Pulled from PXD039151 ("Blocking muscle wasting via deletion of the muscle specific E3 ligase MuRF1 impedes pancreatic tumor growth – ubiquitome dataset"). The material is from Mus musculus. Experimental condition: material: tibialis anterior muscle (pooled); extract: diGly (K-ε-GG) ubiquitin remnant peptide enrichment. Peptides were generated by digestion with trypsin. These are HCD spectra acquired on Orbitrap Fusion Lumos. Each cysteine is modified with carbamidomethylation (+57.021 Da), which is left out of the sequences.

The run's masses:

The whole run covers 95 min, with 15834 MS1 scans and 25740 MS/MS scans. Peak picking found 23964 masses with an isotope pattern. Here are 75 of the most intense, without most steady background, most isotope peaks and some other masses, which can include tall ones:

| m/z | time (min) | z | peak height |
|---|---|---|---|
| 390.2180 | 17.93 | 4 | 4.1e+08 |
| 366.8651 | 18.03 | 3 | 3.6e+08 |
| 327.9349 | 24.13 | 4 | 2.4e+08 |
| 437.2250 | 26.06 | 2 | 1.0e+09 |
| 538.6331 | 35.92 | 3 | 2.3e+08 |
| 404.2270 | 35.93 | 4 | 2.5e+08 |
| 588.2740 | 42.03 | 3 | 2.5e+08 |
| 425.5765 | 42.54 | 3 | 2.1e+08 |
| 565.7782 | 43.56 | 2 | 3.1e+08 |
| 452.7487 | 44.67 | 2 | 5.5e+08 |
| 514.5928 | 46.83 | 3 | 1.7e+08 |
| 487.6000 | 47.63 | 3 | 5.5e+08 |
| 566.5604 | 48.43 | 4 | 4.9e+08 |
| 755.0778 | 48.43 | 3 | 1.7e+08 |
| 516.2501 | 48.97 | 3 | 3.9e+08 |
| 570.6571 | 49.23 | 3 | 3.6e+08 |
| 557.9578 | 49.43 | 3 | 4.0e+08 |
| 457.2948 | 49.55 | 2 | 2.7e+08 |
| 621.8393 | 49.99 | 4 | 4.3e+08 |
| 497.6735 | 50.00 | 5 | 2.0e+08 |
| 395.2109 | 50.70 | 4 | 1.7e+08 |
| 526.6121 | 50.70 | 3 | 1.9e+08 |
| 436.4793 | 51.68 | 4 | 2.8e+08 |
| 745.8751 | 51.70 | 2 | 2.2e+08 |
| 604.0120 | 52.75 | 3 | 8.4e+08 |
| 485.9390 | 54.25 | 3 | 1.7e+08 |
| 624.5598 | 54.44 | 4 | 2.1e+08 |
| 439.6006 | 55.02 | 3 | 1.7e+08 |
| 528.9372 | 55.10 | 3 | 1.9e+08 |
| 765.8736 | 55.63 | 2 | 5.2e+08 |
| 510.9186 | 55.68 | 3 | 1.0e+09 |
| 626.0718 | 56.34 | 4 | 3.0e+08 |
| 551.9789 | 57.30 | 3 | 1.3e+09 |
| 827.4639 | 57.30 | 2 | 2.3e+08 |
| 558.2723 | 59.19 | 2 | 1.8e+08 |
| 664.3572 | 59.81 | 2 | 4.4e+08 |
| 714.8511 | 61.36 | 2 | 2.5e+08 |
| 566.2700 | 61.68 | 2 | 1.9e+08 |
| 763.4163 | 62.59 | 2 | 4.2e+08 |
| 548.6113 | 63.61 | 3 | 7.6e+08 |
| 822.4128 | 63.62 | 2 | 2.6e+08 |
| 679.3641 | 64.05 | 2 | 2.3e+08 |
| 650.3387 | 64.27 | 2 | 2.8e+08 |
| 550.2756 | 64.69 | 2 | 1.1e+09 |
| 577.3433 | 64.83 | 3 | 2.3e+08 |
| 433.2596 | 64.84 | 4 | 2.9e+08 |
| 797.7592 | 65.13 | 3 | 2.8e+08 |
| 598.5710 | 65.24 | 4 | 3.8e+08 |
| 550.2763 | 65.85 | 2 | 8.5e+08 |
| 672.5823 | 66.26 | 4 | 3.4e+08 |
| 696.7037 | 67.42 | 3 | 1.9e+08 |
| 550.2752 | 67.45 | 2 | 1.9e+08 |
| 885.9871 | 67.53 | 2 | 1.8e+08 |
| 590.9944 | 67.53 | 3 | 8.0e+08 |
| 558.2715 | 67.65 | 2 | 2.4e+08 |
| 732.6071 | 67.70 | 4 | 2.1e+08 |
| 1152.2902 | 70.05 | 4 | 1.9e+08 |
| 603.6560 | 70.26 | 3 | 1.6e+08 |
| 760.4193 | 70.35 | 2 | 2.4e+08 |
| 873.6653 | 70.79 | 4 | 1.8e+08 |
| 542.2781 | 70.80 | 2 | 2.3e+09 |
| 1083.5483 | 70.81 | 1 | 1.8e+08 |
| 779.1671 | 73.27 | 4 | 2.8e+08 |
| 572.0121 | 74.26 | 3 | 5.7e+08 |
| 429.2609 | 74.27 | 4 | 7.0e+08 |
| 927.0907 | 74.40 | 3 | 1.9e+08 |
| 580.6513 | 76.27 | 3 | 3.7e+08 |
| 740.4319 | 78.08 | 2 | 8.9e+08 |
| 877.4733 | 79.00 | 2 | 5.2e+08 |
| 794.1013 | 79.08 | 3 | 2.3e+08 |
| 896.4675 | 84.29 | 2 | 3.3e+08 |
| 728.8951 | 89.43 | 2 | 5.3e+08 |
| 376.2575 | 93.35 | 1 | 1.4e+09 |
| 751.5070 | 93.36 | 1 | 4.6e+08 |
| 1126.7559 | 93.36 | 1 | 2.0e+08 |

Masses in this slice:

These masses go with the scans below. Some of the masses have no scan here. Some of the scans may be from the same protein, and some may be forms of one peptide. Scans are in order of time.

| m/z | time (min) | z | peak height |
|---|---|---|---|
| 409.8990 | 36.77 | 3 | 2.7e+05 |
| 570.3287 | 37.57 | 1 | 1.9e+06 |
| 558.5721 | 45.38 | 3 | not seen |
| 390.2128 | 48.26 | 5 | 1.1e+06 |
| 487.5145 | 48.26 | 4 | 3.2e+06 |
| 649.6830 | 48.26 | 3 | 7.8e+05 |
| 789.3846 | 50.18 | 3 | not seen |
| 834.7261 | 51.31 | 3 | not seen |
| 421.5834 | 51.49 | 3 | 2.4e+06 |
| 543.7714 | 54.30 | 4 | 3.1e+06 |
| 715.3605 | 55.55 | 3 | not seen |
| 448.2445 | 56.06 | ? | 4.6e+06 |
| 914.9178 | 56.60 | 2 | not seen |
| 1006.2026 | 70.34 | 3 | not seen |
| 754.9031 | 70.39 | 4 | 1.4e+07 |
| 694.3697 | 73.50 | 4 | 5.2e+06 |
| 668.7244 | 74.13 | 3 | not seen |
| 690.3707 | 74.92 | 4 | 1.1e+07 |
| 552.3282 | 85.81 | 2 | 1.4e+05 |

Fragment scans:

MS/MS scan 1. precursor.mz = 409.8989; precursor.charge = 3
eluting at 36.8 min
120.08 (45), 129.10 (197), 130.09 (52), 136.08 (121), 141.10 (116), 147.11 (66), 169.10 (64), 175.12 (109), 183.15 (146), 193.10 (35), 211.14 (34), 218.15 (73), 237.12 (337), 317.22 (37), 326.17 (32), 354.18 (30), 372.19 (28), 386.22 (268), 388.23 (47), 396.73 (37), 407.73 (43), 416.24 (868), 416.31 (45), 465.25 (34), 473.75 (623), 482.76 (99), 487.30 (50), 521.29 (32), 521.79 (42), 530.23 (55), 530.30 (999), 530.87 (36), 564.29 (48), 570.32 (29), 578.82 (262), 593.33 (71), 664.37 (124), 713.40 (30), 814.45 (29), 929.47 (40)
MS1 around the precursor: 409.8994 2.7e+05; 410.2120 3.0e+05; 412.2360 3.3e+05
Proposed peptide: APLDTSRVNVR 99%
Fragment ions:
530.30  y9++
416.24  y7++
473.75  y8++
386.22  y10+++
578.82  y10++
183.15  int PL-CO
141.10  a2
175.12  y1
169.10  b2
487.30  y4
388.23  y3
407.73  y7-NH3++
521.79  y9-NH3++
929.47  y8-NH3
211.14  int PL
465.25  y8-NH3++
521.29  y9-H2O++
326.17  int PLD
713.40  y6-NH3
570.32  y10-NH3++
814.45  y7-NH3

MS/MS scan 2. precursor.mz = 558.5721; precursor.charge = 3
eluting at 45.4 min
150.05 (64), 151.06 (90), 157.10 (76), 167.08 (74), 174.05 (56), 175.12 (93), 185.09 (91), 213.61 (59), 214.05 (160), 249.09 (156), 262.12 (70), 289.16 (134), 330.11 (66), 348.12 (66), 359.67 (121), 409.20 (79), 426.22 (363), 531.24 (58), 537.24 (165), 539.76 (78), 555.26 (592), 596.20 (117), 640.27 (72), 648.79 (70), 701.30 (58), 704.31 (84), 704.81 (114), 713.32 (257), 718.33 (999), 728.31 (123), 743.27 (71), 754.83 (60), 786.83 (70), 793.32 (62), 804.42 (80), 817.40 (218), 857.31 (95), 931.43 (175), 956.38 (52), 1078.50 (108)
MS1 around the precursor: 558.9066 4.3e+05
Proposed peptide: TM(ox)EW(diox)FNVYEHNR 90%
Fragment ions:
718.33  y5
555.26  y4
426.22  y3
713.32  y10++
817.40  y6
931.43  y7
537.24  precursor-CH4SO+++
249.09  b2
289.16  y2
359.67  y5++
596.20  b4
704.81  y10-NH3++
1078.50  y8
857.31  b6
175.12  y1
185.09  b2-CH4SO
704.31  y10-H2O++
409.20  y6++
539.76  y8++
640.27  y9-NH3++
743.27  b5
648.79  y9++
262.12  int FN
786.83  y11++
348.12  int EW(diox)
330.11  int EW(diox)-H2O
793.32  b6-CH4SO
754.83  y11-CH4SO++
213.61  y3++
701.30  y5-NH3
531.24  y8-NH3++
956.38  b7

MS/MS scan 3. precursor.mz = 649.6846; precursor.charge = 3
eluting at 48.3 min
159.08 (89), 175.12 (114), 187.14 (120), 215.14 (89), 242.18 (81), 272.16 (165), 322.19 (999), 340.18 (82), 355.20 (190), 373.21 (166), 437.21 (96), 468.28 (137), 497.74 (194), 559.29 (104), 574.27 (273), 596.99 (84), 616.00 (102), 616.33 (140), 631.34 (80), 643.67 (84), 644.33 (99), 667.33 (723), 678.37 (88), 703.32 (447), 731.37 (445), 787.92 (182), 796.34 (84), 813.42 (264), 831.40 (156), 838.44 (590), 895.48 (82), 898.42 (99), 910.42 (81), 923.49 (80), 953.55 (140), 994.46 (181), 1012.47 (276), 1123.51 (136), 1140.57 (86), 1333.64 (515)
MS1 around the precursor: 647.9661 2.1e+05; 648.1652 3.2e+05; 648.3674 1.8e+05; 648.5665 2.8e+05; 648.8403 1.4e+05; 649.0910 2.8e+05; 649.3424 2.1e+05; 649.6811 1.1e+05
Proposed peptide: TGITLKPLEYKEHDFR 99%
Fragment ions:
322.19  y2
667.33  y10++
838.44  y13++
1333.64  y10
703.32  y5
731.37  y11++
574.27  y4
813.42  b14++
497.74  y7++
355.20  b4-H2O
787.92  y12++
994.46  y7
373.21  b4
272.16  b3
831.40  y6
953.55  b9
616.33  y15+++ iso1
468.28  b5-H2O
1123.51  y8
187.14  int IT-CO
175.12  y1
559.29  y13+++
616.00  y15+++
437.21  y3
215.14  int IT
159.08  b2
678.37  b12-H2O++
596.99  y14+++
643.67  precursor-H2O+++
340.18  int PLE
242.18  int LK
923.49  y15++
631.34  int PLEYK

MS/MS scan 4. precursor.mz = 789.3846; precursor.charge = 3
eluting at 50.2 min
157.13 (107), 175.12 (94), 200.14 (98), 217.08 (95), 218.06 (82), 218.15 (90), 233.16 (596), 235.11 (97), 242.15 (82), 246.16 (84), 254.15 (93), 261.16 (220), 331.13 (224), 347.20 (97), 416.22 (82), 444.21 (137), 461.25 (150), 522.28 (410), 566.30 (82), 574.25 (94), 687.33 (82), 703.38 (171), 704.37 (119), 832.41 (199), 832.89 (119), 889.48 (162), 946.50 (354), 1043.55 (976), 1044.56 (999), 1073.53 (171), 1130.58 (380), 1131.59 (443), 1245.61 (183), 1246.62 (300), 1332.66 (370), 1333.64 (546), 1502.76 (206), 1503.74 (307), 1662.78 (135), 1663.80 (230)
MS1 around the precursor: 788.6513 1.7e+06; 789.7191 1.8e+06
Proposed peptide: IFSENICGLSDSPGVSK(gg)NTAR 99%
Fragment ions:
1044.56  y9 iso1
1043.55  y9
233.16  a2
522.28  y9++
1130.58  y10
1332.66  y12
946.50  y8
261.16  b2
1502.76  y14
1245.61  y11
703.38  y5
889.48  y7
461.25  y4
444.21  int SENI
1662.78  y15
704.37  b6
347.20  y3
235.11  int FS
217.08  int SE
175.12  y1
574.25  b5-NH3
254.15  int PGV
246.16  y2
218.06  int CG
687.33  b6-NH3

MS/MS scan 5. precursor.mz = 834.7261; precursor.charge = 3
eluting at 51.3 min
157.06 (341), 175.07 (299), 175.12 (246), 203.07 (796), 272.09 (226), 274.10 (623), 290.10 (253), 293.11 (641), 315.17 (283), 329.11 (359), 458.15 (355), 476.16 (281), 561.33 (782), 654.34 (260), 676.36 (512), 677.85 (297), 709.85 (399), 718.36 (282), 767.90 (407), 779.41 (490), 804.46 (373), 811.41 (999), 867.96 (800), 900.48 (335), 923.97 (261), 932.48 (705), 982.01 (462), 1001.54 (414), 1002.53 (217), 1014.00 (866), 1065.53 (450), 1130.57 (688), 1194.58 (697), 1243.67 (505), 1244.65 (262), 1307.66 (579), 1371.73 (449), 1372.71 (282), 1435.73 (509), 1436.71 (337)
Proposed peptide: SDSGEYELSVQIENM(ox)KDTATIR 99%
Fragment ions:
811.41  y14++
1014.00  y17++
867.96  y15++
203.07  b2
561.33  y5
932.48  y16++
1194.58  y10
1130.57  y10-CH4SO
293.11  int EY
274.10  int SGE
1307.66  y11
676.36  y6
1435.73  y12
1243.67  y11-CH4SO
779.41  y14-CH4SO++
982.01  y17-CH4SO++
1065.53  y9
1371.73  y12-CH4SO
1001.54  y9-CH4SO
767.90  y13++
709.85  y12-NH3++
804.46  y7
329.11  b4-H2O
458.15  b5-H2O
900.48  y16-CH4SO++
175.07  a2
315.17  int SVQ
718.36  y12++
476.16  b5
923.97  y16-NH3++
654.34  y11++
290.10  b3
175.12  y1
272.09  b3-H2O

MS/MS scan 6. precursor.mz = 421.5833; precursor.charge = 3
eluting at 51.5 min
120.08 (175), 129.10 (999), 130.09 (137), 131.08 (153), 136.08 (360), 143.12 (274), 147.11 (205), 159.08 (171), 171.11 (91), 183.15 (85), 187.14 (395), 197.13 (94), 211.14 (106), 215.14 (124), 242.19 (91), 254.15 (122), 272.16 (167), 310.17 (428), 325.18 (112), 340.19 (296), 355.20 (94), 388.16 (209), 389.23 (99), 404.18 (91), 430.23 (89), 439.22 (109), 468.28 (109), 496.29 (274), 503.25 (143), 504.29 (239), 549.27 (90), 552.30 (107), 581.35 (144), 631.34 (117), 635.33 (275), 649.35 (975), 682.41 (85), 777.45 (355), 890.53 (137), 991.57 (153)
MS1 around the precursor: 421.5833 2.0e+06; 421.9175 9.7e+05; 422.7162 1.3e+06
Relative to scan 3, this peptide measures about 684.30 Da lighter. Recurring here: scan 3's b2 and b3. Shifted by that mass, divided by the ion's charge: that scan's y10++ to 325.18 (y5++ here), y11++ to 389.23 (y6++ here), y13++ to 496.29 (y8++ here).
Proposed peptide: TGITLKPLEYK 99%
Fragment ions:
129.10  y1-H2O
649.35  y5
310.17  y2
187.14  int IT-CO
136.08  imm(Y)
777.45  y6
340.19  int PLE
496.29  y8++
143.12  int GI-CO
147.11  y1
159.08  b2
272.16  b3
131.08  a2
991.57  y8
581.35  y10++
503.25  int PLEY
890.53  y7
130.09  y1-NH3
215.14  int IT
254.15  b3-H2O
631.34  y5-H2O
325.18  y5++
439.22  y3
468.28  b5-H2O
552.30  y4
211.14  int PL
389.23  y6++
197.13  int IT-H2O
355.20  b4-H2O
171.11  int GI
242.19  int LK
183.15  int PL-CO

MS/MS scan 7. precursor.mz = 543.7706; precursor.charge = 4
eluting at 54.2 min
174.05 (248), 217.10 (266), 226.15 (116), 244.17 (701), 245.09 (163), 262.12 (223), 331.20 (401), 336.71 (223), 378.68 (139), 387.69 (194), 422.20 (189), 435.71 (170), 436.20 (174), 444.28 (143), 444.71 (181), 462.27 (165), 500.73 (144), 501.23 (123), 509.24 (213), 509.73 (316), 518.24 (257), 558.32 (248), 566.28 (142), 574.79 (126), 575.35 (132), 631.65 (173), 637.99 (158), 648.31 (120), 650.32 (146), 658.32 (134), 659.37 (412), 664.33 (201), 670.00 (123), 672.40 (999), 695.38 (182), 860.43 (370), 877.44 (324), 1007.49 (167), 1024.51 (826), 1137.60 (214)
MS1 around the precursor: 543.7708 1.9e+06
Proposed peptide: FNGGGHINHTIFW(diox)TNLSPK 90%
Fragment ions:
1024.51  y8
244.17  y2
659.37  y6
331.20  y3
860.43  y7-NH3
877.44  y7
509.73  b10-NH3++
518.24  b10++
558.32  y5
262.12  b2
1137.60  y9
509.24  b10-H2O++
1007.49  y8-NH3
245.09  b2-NH3
444.28  y4
566.28  b11-NH3++
574.79  b11++
648.31  b12++
226.15  y2-H2O

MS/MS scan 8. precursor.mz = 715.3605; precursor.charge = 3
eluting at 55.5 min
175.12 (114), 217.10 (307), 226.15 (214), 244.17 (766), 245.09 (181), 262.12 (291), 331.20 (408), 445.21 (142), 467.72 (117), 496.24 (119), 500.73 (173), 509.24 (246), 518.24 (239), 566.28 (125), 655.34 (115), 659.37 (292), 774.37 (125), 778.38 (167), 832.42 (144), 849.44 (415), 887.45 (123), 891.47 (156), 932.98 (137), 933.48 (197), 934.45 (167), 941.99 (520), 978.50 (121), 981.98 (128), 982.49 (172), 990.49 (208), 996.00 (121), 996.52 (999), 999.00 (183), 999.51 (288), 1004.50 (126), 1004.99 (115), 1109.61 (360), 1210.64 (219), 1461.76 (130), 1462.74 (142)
Against scan 7, this peptide measures about 27.99 Da lighter. The peaks in common include that scan's b2, b10++, y2, y3 and y6. Moved by the same mass: that scan's y7 to 849.44, y8 to 996.52, y9 to 1109.61.
Proposed peptide: FNGGGHINHTIFW(kyn)TNLSPK 90%
Fragment ions:
996.52  y8
244.17  y2
941.99  y17++
849.44  y7
331.20  y3
1109.61  y9
659.37  y6
262.12  b2
999.51  y18++ iso1
509.24  b10-H2O++
518.24  b10++
1210.64  y10
226.15  y2-H2O
990.49  b18-H2O++
933.48  y17-NH3++
999.00  y18++
245.09  b2-NH3
832.42  y7-NH3
932.98  y17-H2O++
1461.76  y12
566.28  b11-NH3++
978.50  y8-H2O
467.72  b9++

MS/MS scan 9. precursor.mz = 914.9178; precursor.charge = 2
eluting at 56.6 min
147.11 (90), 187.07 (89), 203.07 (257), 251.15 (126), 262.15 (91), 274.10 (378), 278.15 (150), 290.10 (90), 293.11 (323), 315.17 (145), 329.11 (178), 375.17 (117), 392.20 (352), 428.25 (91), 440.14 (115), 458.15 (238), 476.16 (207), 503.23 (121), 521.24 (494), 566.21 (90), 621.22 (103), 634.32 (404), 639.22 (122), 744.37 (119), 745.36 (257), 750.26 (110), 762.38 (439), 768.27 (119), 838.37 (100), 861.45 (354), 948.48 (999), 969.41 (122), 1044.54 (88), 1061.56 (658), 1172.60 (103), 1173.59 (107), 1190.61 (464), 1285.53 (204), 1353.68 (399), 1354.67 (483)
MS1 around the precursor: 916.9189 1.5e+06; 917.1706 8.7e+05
Compared with scan 5, the neutral mass is about 673.34 Da lighter. Recurring here: scan 5's b2, b3 and b5. Shifted by that mass: that scan's y9 to 392.20 (y3 here), y10 to 521.24 (y4 here), y11 to 634.32 (y5 here), y12 to 762.38 (y6 here).
Proposed peptide: SDSGEYELSVQIENMK 99%
Fragment ions:
948.48  y8
1061.56  y9
521.24  y4
1190.61  y10
762.38  y6
634.32  y5
1353.68  y11
274.10  int SGE
861.45  y7
392.20  y3
293.11  int EY
203.07  b2
745.36  y6-NH3
458.15  b5-H2O
476.16  b5
329.11  b4-H2O
278.15  y2
315.17  int SVQ
639.22  b6
503.23  y4-H2O
744.37  y6-H2O
768.27  b7
375.17  y3-NH3
750.26  b7-H2O
1173.59  y10-NH3
1172.60  y10-H2O
621.22  b6-H2O
428.25  int LSVQ
147.11  y1
290.10  b3
187.07  int GE
1044.54  y9-NH3

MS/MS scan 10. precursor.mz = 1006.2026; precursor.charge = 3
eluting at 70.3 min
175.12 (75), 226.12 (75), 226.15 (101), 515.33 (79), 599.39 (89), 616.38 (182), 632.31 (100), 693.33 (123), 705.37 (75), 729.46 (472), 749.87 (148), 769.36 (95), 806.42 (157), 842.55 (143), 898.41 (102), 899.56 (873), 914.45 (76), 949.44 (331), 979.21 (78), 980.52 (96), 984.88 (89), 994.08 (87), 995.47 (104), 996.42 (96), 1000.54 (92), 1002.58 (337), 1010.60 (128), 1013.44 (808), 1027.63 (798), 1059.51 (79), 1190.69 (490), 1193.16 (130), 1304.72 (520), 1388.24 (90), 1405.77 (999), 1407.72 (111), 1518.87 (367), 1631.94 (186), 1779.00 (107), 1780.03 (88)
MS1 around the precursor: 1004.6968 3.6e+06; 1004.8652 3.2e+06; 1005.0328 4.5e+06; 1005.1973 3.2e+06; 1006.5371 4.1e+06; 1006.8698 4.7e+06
Proposed peptide: NKM(ox)EIHEDPKFLITNYQGILTLNIR 99%
Fragment ions:
1405.77  y12
899.56  y8
1013.44  b8
1027.63  y9
1304.72  y11
1190.69  y10
729.46  y6
1518.87  y13
1002.58  y17++
949.44  b8-CH4SO
1631.94  y14
616.38  y5
806.42  b13++
749.87  b12++
842.55  y7
1193.16  y20++
1010.60  y9-NH3
693.33  b11++
1779.00  y15
995.47  b16++
898.41  b7
226.15  int PK
632.31  b5
996.42  b8-NH3
769.36  b6
1000.54  precursor-NH3+++
599.39  int PKFLI
994.08  y17-NH3++
1059.51  b17++
515.33  y4
226.12  b2-NH3
175.12  y1
705.37  b6-CH4SO

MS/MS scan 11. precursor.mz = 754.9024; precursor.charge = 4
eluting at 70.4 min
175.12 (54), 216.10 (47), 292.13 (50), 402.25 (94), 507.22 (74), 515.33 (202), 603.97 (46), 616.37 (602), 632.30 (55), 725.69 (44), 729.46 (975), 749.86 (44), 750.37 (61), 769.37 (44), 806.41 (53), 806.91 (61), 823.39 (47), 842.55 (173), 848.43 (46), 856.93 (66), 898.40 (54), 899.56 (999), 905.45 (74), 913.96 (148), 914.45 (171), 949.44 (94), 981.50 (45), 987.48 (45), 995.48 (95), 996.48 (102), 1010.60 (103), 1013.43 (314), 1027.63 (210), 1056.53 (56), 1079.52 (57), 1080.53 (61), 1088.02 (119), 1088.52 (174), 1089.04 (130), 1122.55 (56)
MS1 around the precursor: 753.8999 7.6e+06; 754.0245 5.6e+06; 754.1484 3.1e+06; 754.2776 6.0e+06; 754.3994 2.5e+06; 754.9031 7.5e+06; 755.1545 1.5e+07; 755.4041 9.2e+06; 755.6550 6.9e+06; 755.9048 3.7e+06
The same neutral mass as scan 10, in a different charge state and at about the same time. Shared peaks include scan 10's b16++, y1, y4, y5, y6, y7, y8 and y9.
Proposed peptide: NKM(ox)EIHEDPKFLITNYQGILTLNIR 99%
Fragment ions:
899.56  y8
729.46  y6
616.37  y5
1013.43  b8
1027.63  y9
515.33  y4
1088.52  b18++ iso1
842.55  y7
913.96  b15++
1088.02  b18++
1010.60  y9-NH3
995.48  b16++
949.44  b8-CH4SO
402.25  y3
507.22  b8++
905.45  b15-NH3++
856.93  b14++
750.37  b12++ iso1
806.91  b13++ iso1
1079.52  b18-NH3++
632.30  b5
898.40  b7
175.12  y1
806.41  b13++
292.13  int YQ
216.10  int TN
848.43  b14-NH3++
769.37  b6
749.86  b12++
725.69  b18+++

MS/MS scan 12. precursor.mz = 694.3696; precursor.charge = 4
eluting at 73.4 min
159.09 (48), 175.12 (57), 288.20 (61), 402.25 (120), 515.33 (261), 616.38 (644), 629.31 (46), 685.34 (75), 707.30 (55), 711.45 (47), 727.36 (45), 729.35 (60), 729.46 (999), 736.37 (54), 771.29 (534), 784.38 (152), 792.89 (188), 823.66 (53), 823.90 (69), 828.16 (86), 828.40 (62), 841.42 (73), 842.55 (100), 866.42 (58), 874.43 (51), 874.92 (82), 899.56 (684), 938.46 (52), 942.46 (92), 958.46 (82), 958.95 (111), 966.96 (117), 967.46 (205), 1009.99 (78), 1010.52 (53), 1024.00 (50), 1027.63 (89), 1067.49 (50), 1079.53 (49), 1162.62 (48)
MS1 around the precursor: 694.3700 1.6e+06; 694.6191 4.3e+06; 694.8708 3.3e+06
Compared with scan 11, the neutral mass is about 242.13 Da lighter. Shared peaks include that scan's y1, y3, y4, y5, y6, y7, y8 and y9. Moved by the same mass, divided by the ion's charge: scan 11's b8 to 771.29 (b6 here), b13++ to 685.34 (b11++ here), b15++ to 792.89 (b13++ here), b16++ to 874.43 (b14++ here), b18++ to 966.96 (b16++ here).
Proposed peptide: M(ox)EIHEDPKFLITNYQGILTLNIR 99%
Fragment ions:
729.46  y6
899.56  y8
616.38  y5
771.29  b6
515.33  y4
967.46  b16++ iso1
792.89  b13++
784.38  b13-NH3++
402.25  y3
966.96  b16++
842.55  y7
1027.63  y9
958.46  b16-NH3++
685.34  b11++
288.20  y2
175.12  y1
707.30  b6-CH4SO
938.46  b15++
874.43  b14++
711.45  y6-H2O
727.36  b12-NH3++

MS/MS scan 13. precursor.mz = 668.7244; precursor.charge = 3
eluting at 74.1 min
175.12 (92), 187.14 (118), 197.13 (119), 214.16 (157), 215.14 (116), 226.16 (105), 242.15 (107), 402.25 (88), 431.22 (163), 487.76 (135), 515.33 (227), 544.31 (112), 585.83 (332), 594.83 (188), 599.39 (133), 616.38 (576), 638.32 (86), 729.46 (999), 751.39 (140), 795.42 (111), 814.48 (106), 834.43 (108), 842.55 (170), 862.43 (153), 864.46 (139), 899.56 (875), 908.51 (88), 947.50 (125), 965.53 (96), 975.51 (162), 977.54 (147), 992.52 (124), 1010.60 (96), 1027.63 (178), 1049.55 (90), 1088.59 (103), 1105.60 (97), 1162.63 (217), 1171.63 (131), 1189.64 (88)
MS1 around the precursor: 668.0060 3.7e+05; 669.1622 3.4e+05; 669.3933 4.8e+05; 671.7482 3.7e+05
Relative to scan 12, this peptide measures about 770.30 Da lighter. The peaks in common include that scan's y1, y3, y4, y5, y6, y7, y8 and y9.
Proposed peptide: PKFLITNYQGILTLNIR 99%
Fragment ions:
729.46  y6
899.56  y8
616.38  y5
515.33  y4
1162.63  b10
1027.63  y9
842.55  y7
977.54  b8
599.39  b5
197.13  int IT-H2O
187.14  int IT-CO
215.14  int IT
814.48  b7
226.16  b2
1105.60  b9
1010.60  y9-NH3
175.12  y1
402.25  y3

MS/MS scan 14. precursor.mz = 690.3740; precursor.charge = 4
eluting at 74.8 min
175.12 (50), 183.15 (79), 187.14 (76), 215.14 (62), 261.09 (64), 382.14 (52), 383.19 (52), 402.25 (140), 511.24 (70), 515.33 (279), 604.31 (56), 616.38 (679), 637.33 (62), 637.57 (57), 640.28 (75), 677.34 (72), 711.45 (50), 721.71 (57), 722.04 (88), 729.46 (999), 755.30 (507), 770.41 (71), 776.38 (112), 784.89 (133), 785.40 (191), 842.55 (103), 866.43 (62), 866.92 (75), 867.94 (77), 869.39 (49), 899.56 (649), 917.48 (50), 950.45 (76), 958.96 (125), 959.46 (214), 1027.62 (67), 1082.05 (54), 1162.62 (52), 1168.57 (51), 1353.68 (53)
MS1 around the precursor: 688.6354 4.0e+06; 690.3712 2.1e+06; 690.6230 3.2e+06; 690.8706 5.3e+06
Against scan 12, the neutral mass is about 15.98 Da lighter. The peaks in common include that scan's y1, y3, y4, y5, y6, y7, y8 and y9. Moved by the same mass, divided by the ion's charge: that scan's b6 to 755.30, b11++ to 677.34, b13++ to 784.89, b14++ to 866.43, b16++ to 958.96.
Proposed peptide: MEIHEDPKFLITNYQGILTLNIR 99%
Fragment ions:
729.46  y6
616.38  y5
899.56  y8
755.30  b6
515.33  y4
959.46  b16++ iso1
785.40  b13++ iso1
402.25  y3
784.89  b13++
958.96  b16++
776.38  b13-NH3++
842.55  y7
950.45  b16-NH3++
187.14  int IT-CO
866.92  b14++ iso1
640.28  b5
677.34  b11++
511.24  b4
1027.62  y9
261.09  b2
215.14  int IT
866.43  b14++
1353.68  b11
382.14  int HED
175.12  y1
711.45  y6-H2O

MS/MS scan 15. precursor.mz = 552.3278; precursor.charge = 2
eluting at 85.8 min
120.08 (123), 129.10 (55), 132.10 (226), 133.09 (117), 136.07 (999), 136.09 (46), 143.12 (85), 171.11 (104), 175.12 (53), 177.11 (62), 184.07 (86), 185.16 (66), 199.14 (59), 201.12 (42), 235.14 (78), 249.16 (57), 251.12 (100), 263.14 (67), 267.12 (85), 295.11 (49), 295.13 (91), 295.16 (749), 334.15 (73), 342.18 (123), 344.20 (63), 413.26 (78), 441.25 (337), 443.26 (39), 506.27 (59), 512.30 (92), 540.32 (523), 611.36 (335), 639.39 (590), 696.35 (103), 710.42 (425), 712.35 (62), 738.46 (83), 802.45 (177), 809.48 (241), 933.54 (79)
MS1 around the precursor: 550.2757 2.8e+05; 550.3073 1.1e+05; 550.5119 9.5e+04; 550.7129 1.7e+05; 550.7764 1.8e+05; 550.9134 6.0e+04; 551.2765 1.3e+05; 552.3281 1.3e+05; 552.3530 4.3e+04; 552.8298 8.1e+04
Proposed peptide: VAPPFVVVYL 98%
Fragment ions:
136.07  imm(Y)
295.16  y2
639.39  int PPFVVV
540.32  int PPFVV
710.42  b7
441.25  int PPFV
611.36  b6
809.48  b8
132.10  y1
342.18  int PPF
120.08  imm(F)
171.11  b2
143.12  a2
933.54  y8
235.14  int VY-CO
263.14  int VY
344.20  int PFV
199.14  int VV
443.26  int PFVV

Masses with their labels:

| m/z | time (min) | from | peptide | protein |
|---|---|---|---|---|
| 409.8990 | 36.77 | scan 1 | APLDTSRVNVR | Mybpc2 |
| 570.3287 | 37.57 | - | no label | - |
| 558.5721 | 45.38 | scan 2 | TM(ox)EW(diox)FNVYEHNR | Mybpc2 |
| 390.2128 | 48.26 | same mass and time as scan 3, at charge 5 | TGITLKPLEYKEHDFR | Mybpc2 |
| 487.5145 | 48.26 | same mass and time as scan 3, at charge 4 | TGITLKPLEYKEHDFR | Mybpc2 |
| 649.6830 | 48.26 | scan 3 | TGITLKPLEYKEHDFR | Mybpc2 |
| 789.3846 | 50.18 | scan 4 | IFSENICGLSDSPGVSK(gg)NTAR | Mybpc2 |
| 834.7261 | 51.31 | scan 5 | SDSGEYELSVQIENM(ox)KDTATIR | Mybpc2 |
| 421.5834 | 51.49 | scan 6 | TGITLKPLEYK | Mybpc2 |
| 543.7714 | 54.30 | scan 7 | FNGGGHINHTIFW(diox)TNLSPK | Sod2 |
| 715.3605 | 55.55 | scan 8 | FNGGGHINHTIFW(kyn)TNLSPK | Sod2 |
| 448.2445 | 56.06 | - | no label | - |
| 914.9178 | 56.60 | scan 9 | SDSGEYELSVQIENMK | Mybpc2 |
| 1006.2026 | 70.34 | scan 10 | NKM(ox)EIHEDPKFLITNYQGILTLNIR | Mybpc2 |
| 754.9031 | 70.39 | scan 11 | NKM(ox)EIHEDPKFLITNYQGILTLNIR | Mybpc2 |
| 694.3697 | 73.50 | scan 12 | M(ox)EIHEDPKFLITNYQGILTLNIR | Mybpc2 |
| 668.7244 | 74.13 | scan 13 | PKFLITNYQGILTLNIR | Mybpc2 |
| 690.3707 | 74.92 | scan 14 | MEIHEDPKFLITNYQGILTLNIR | Mybpc2 |
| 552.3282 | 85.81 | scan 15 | VAPPFVVVYL | Uqcrq |

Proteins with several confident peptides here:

- Scans 1, 2, 3, 4, 5, 6, 9, 10, 11, 12, 13 and 14: 10 peptides of Myosin-binding protein C, fast-type (Mybpc2, Q5XKE0). These scans cover residues 874-884, 900-921, 971-982, 1001-1021, 1025-1040 and 1079-1103 of its 1136 residues.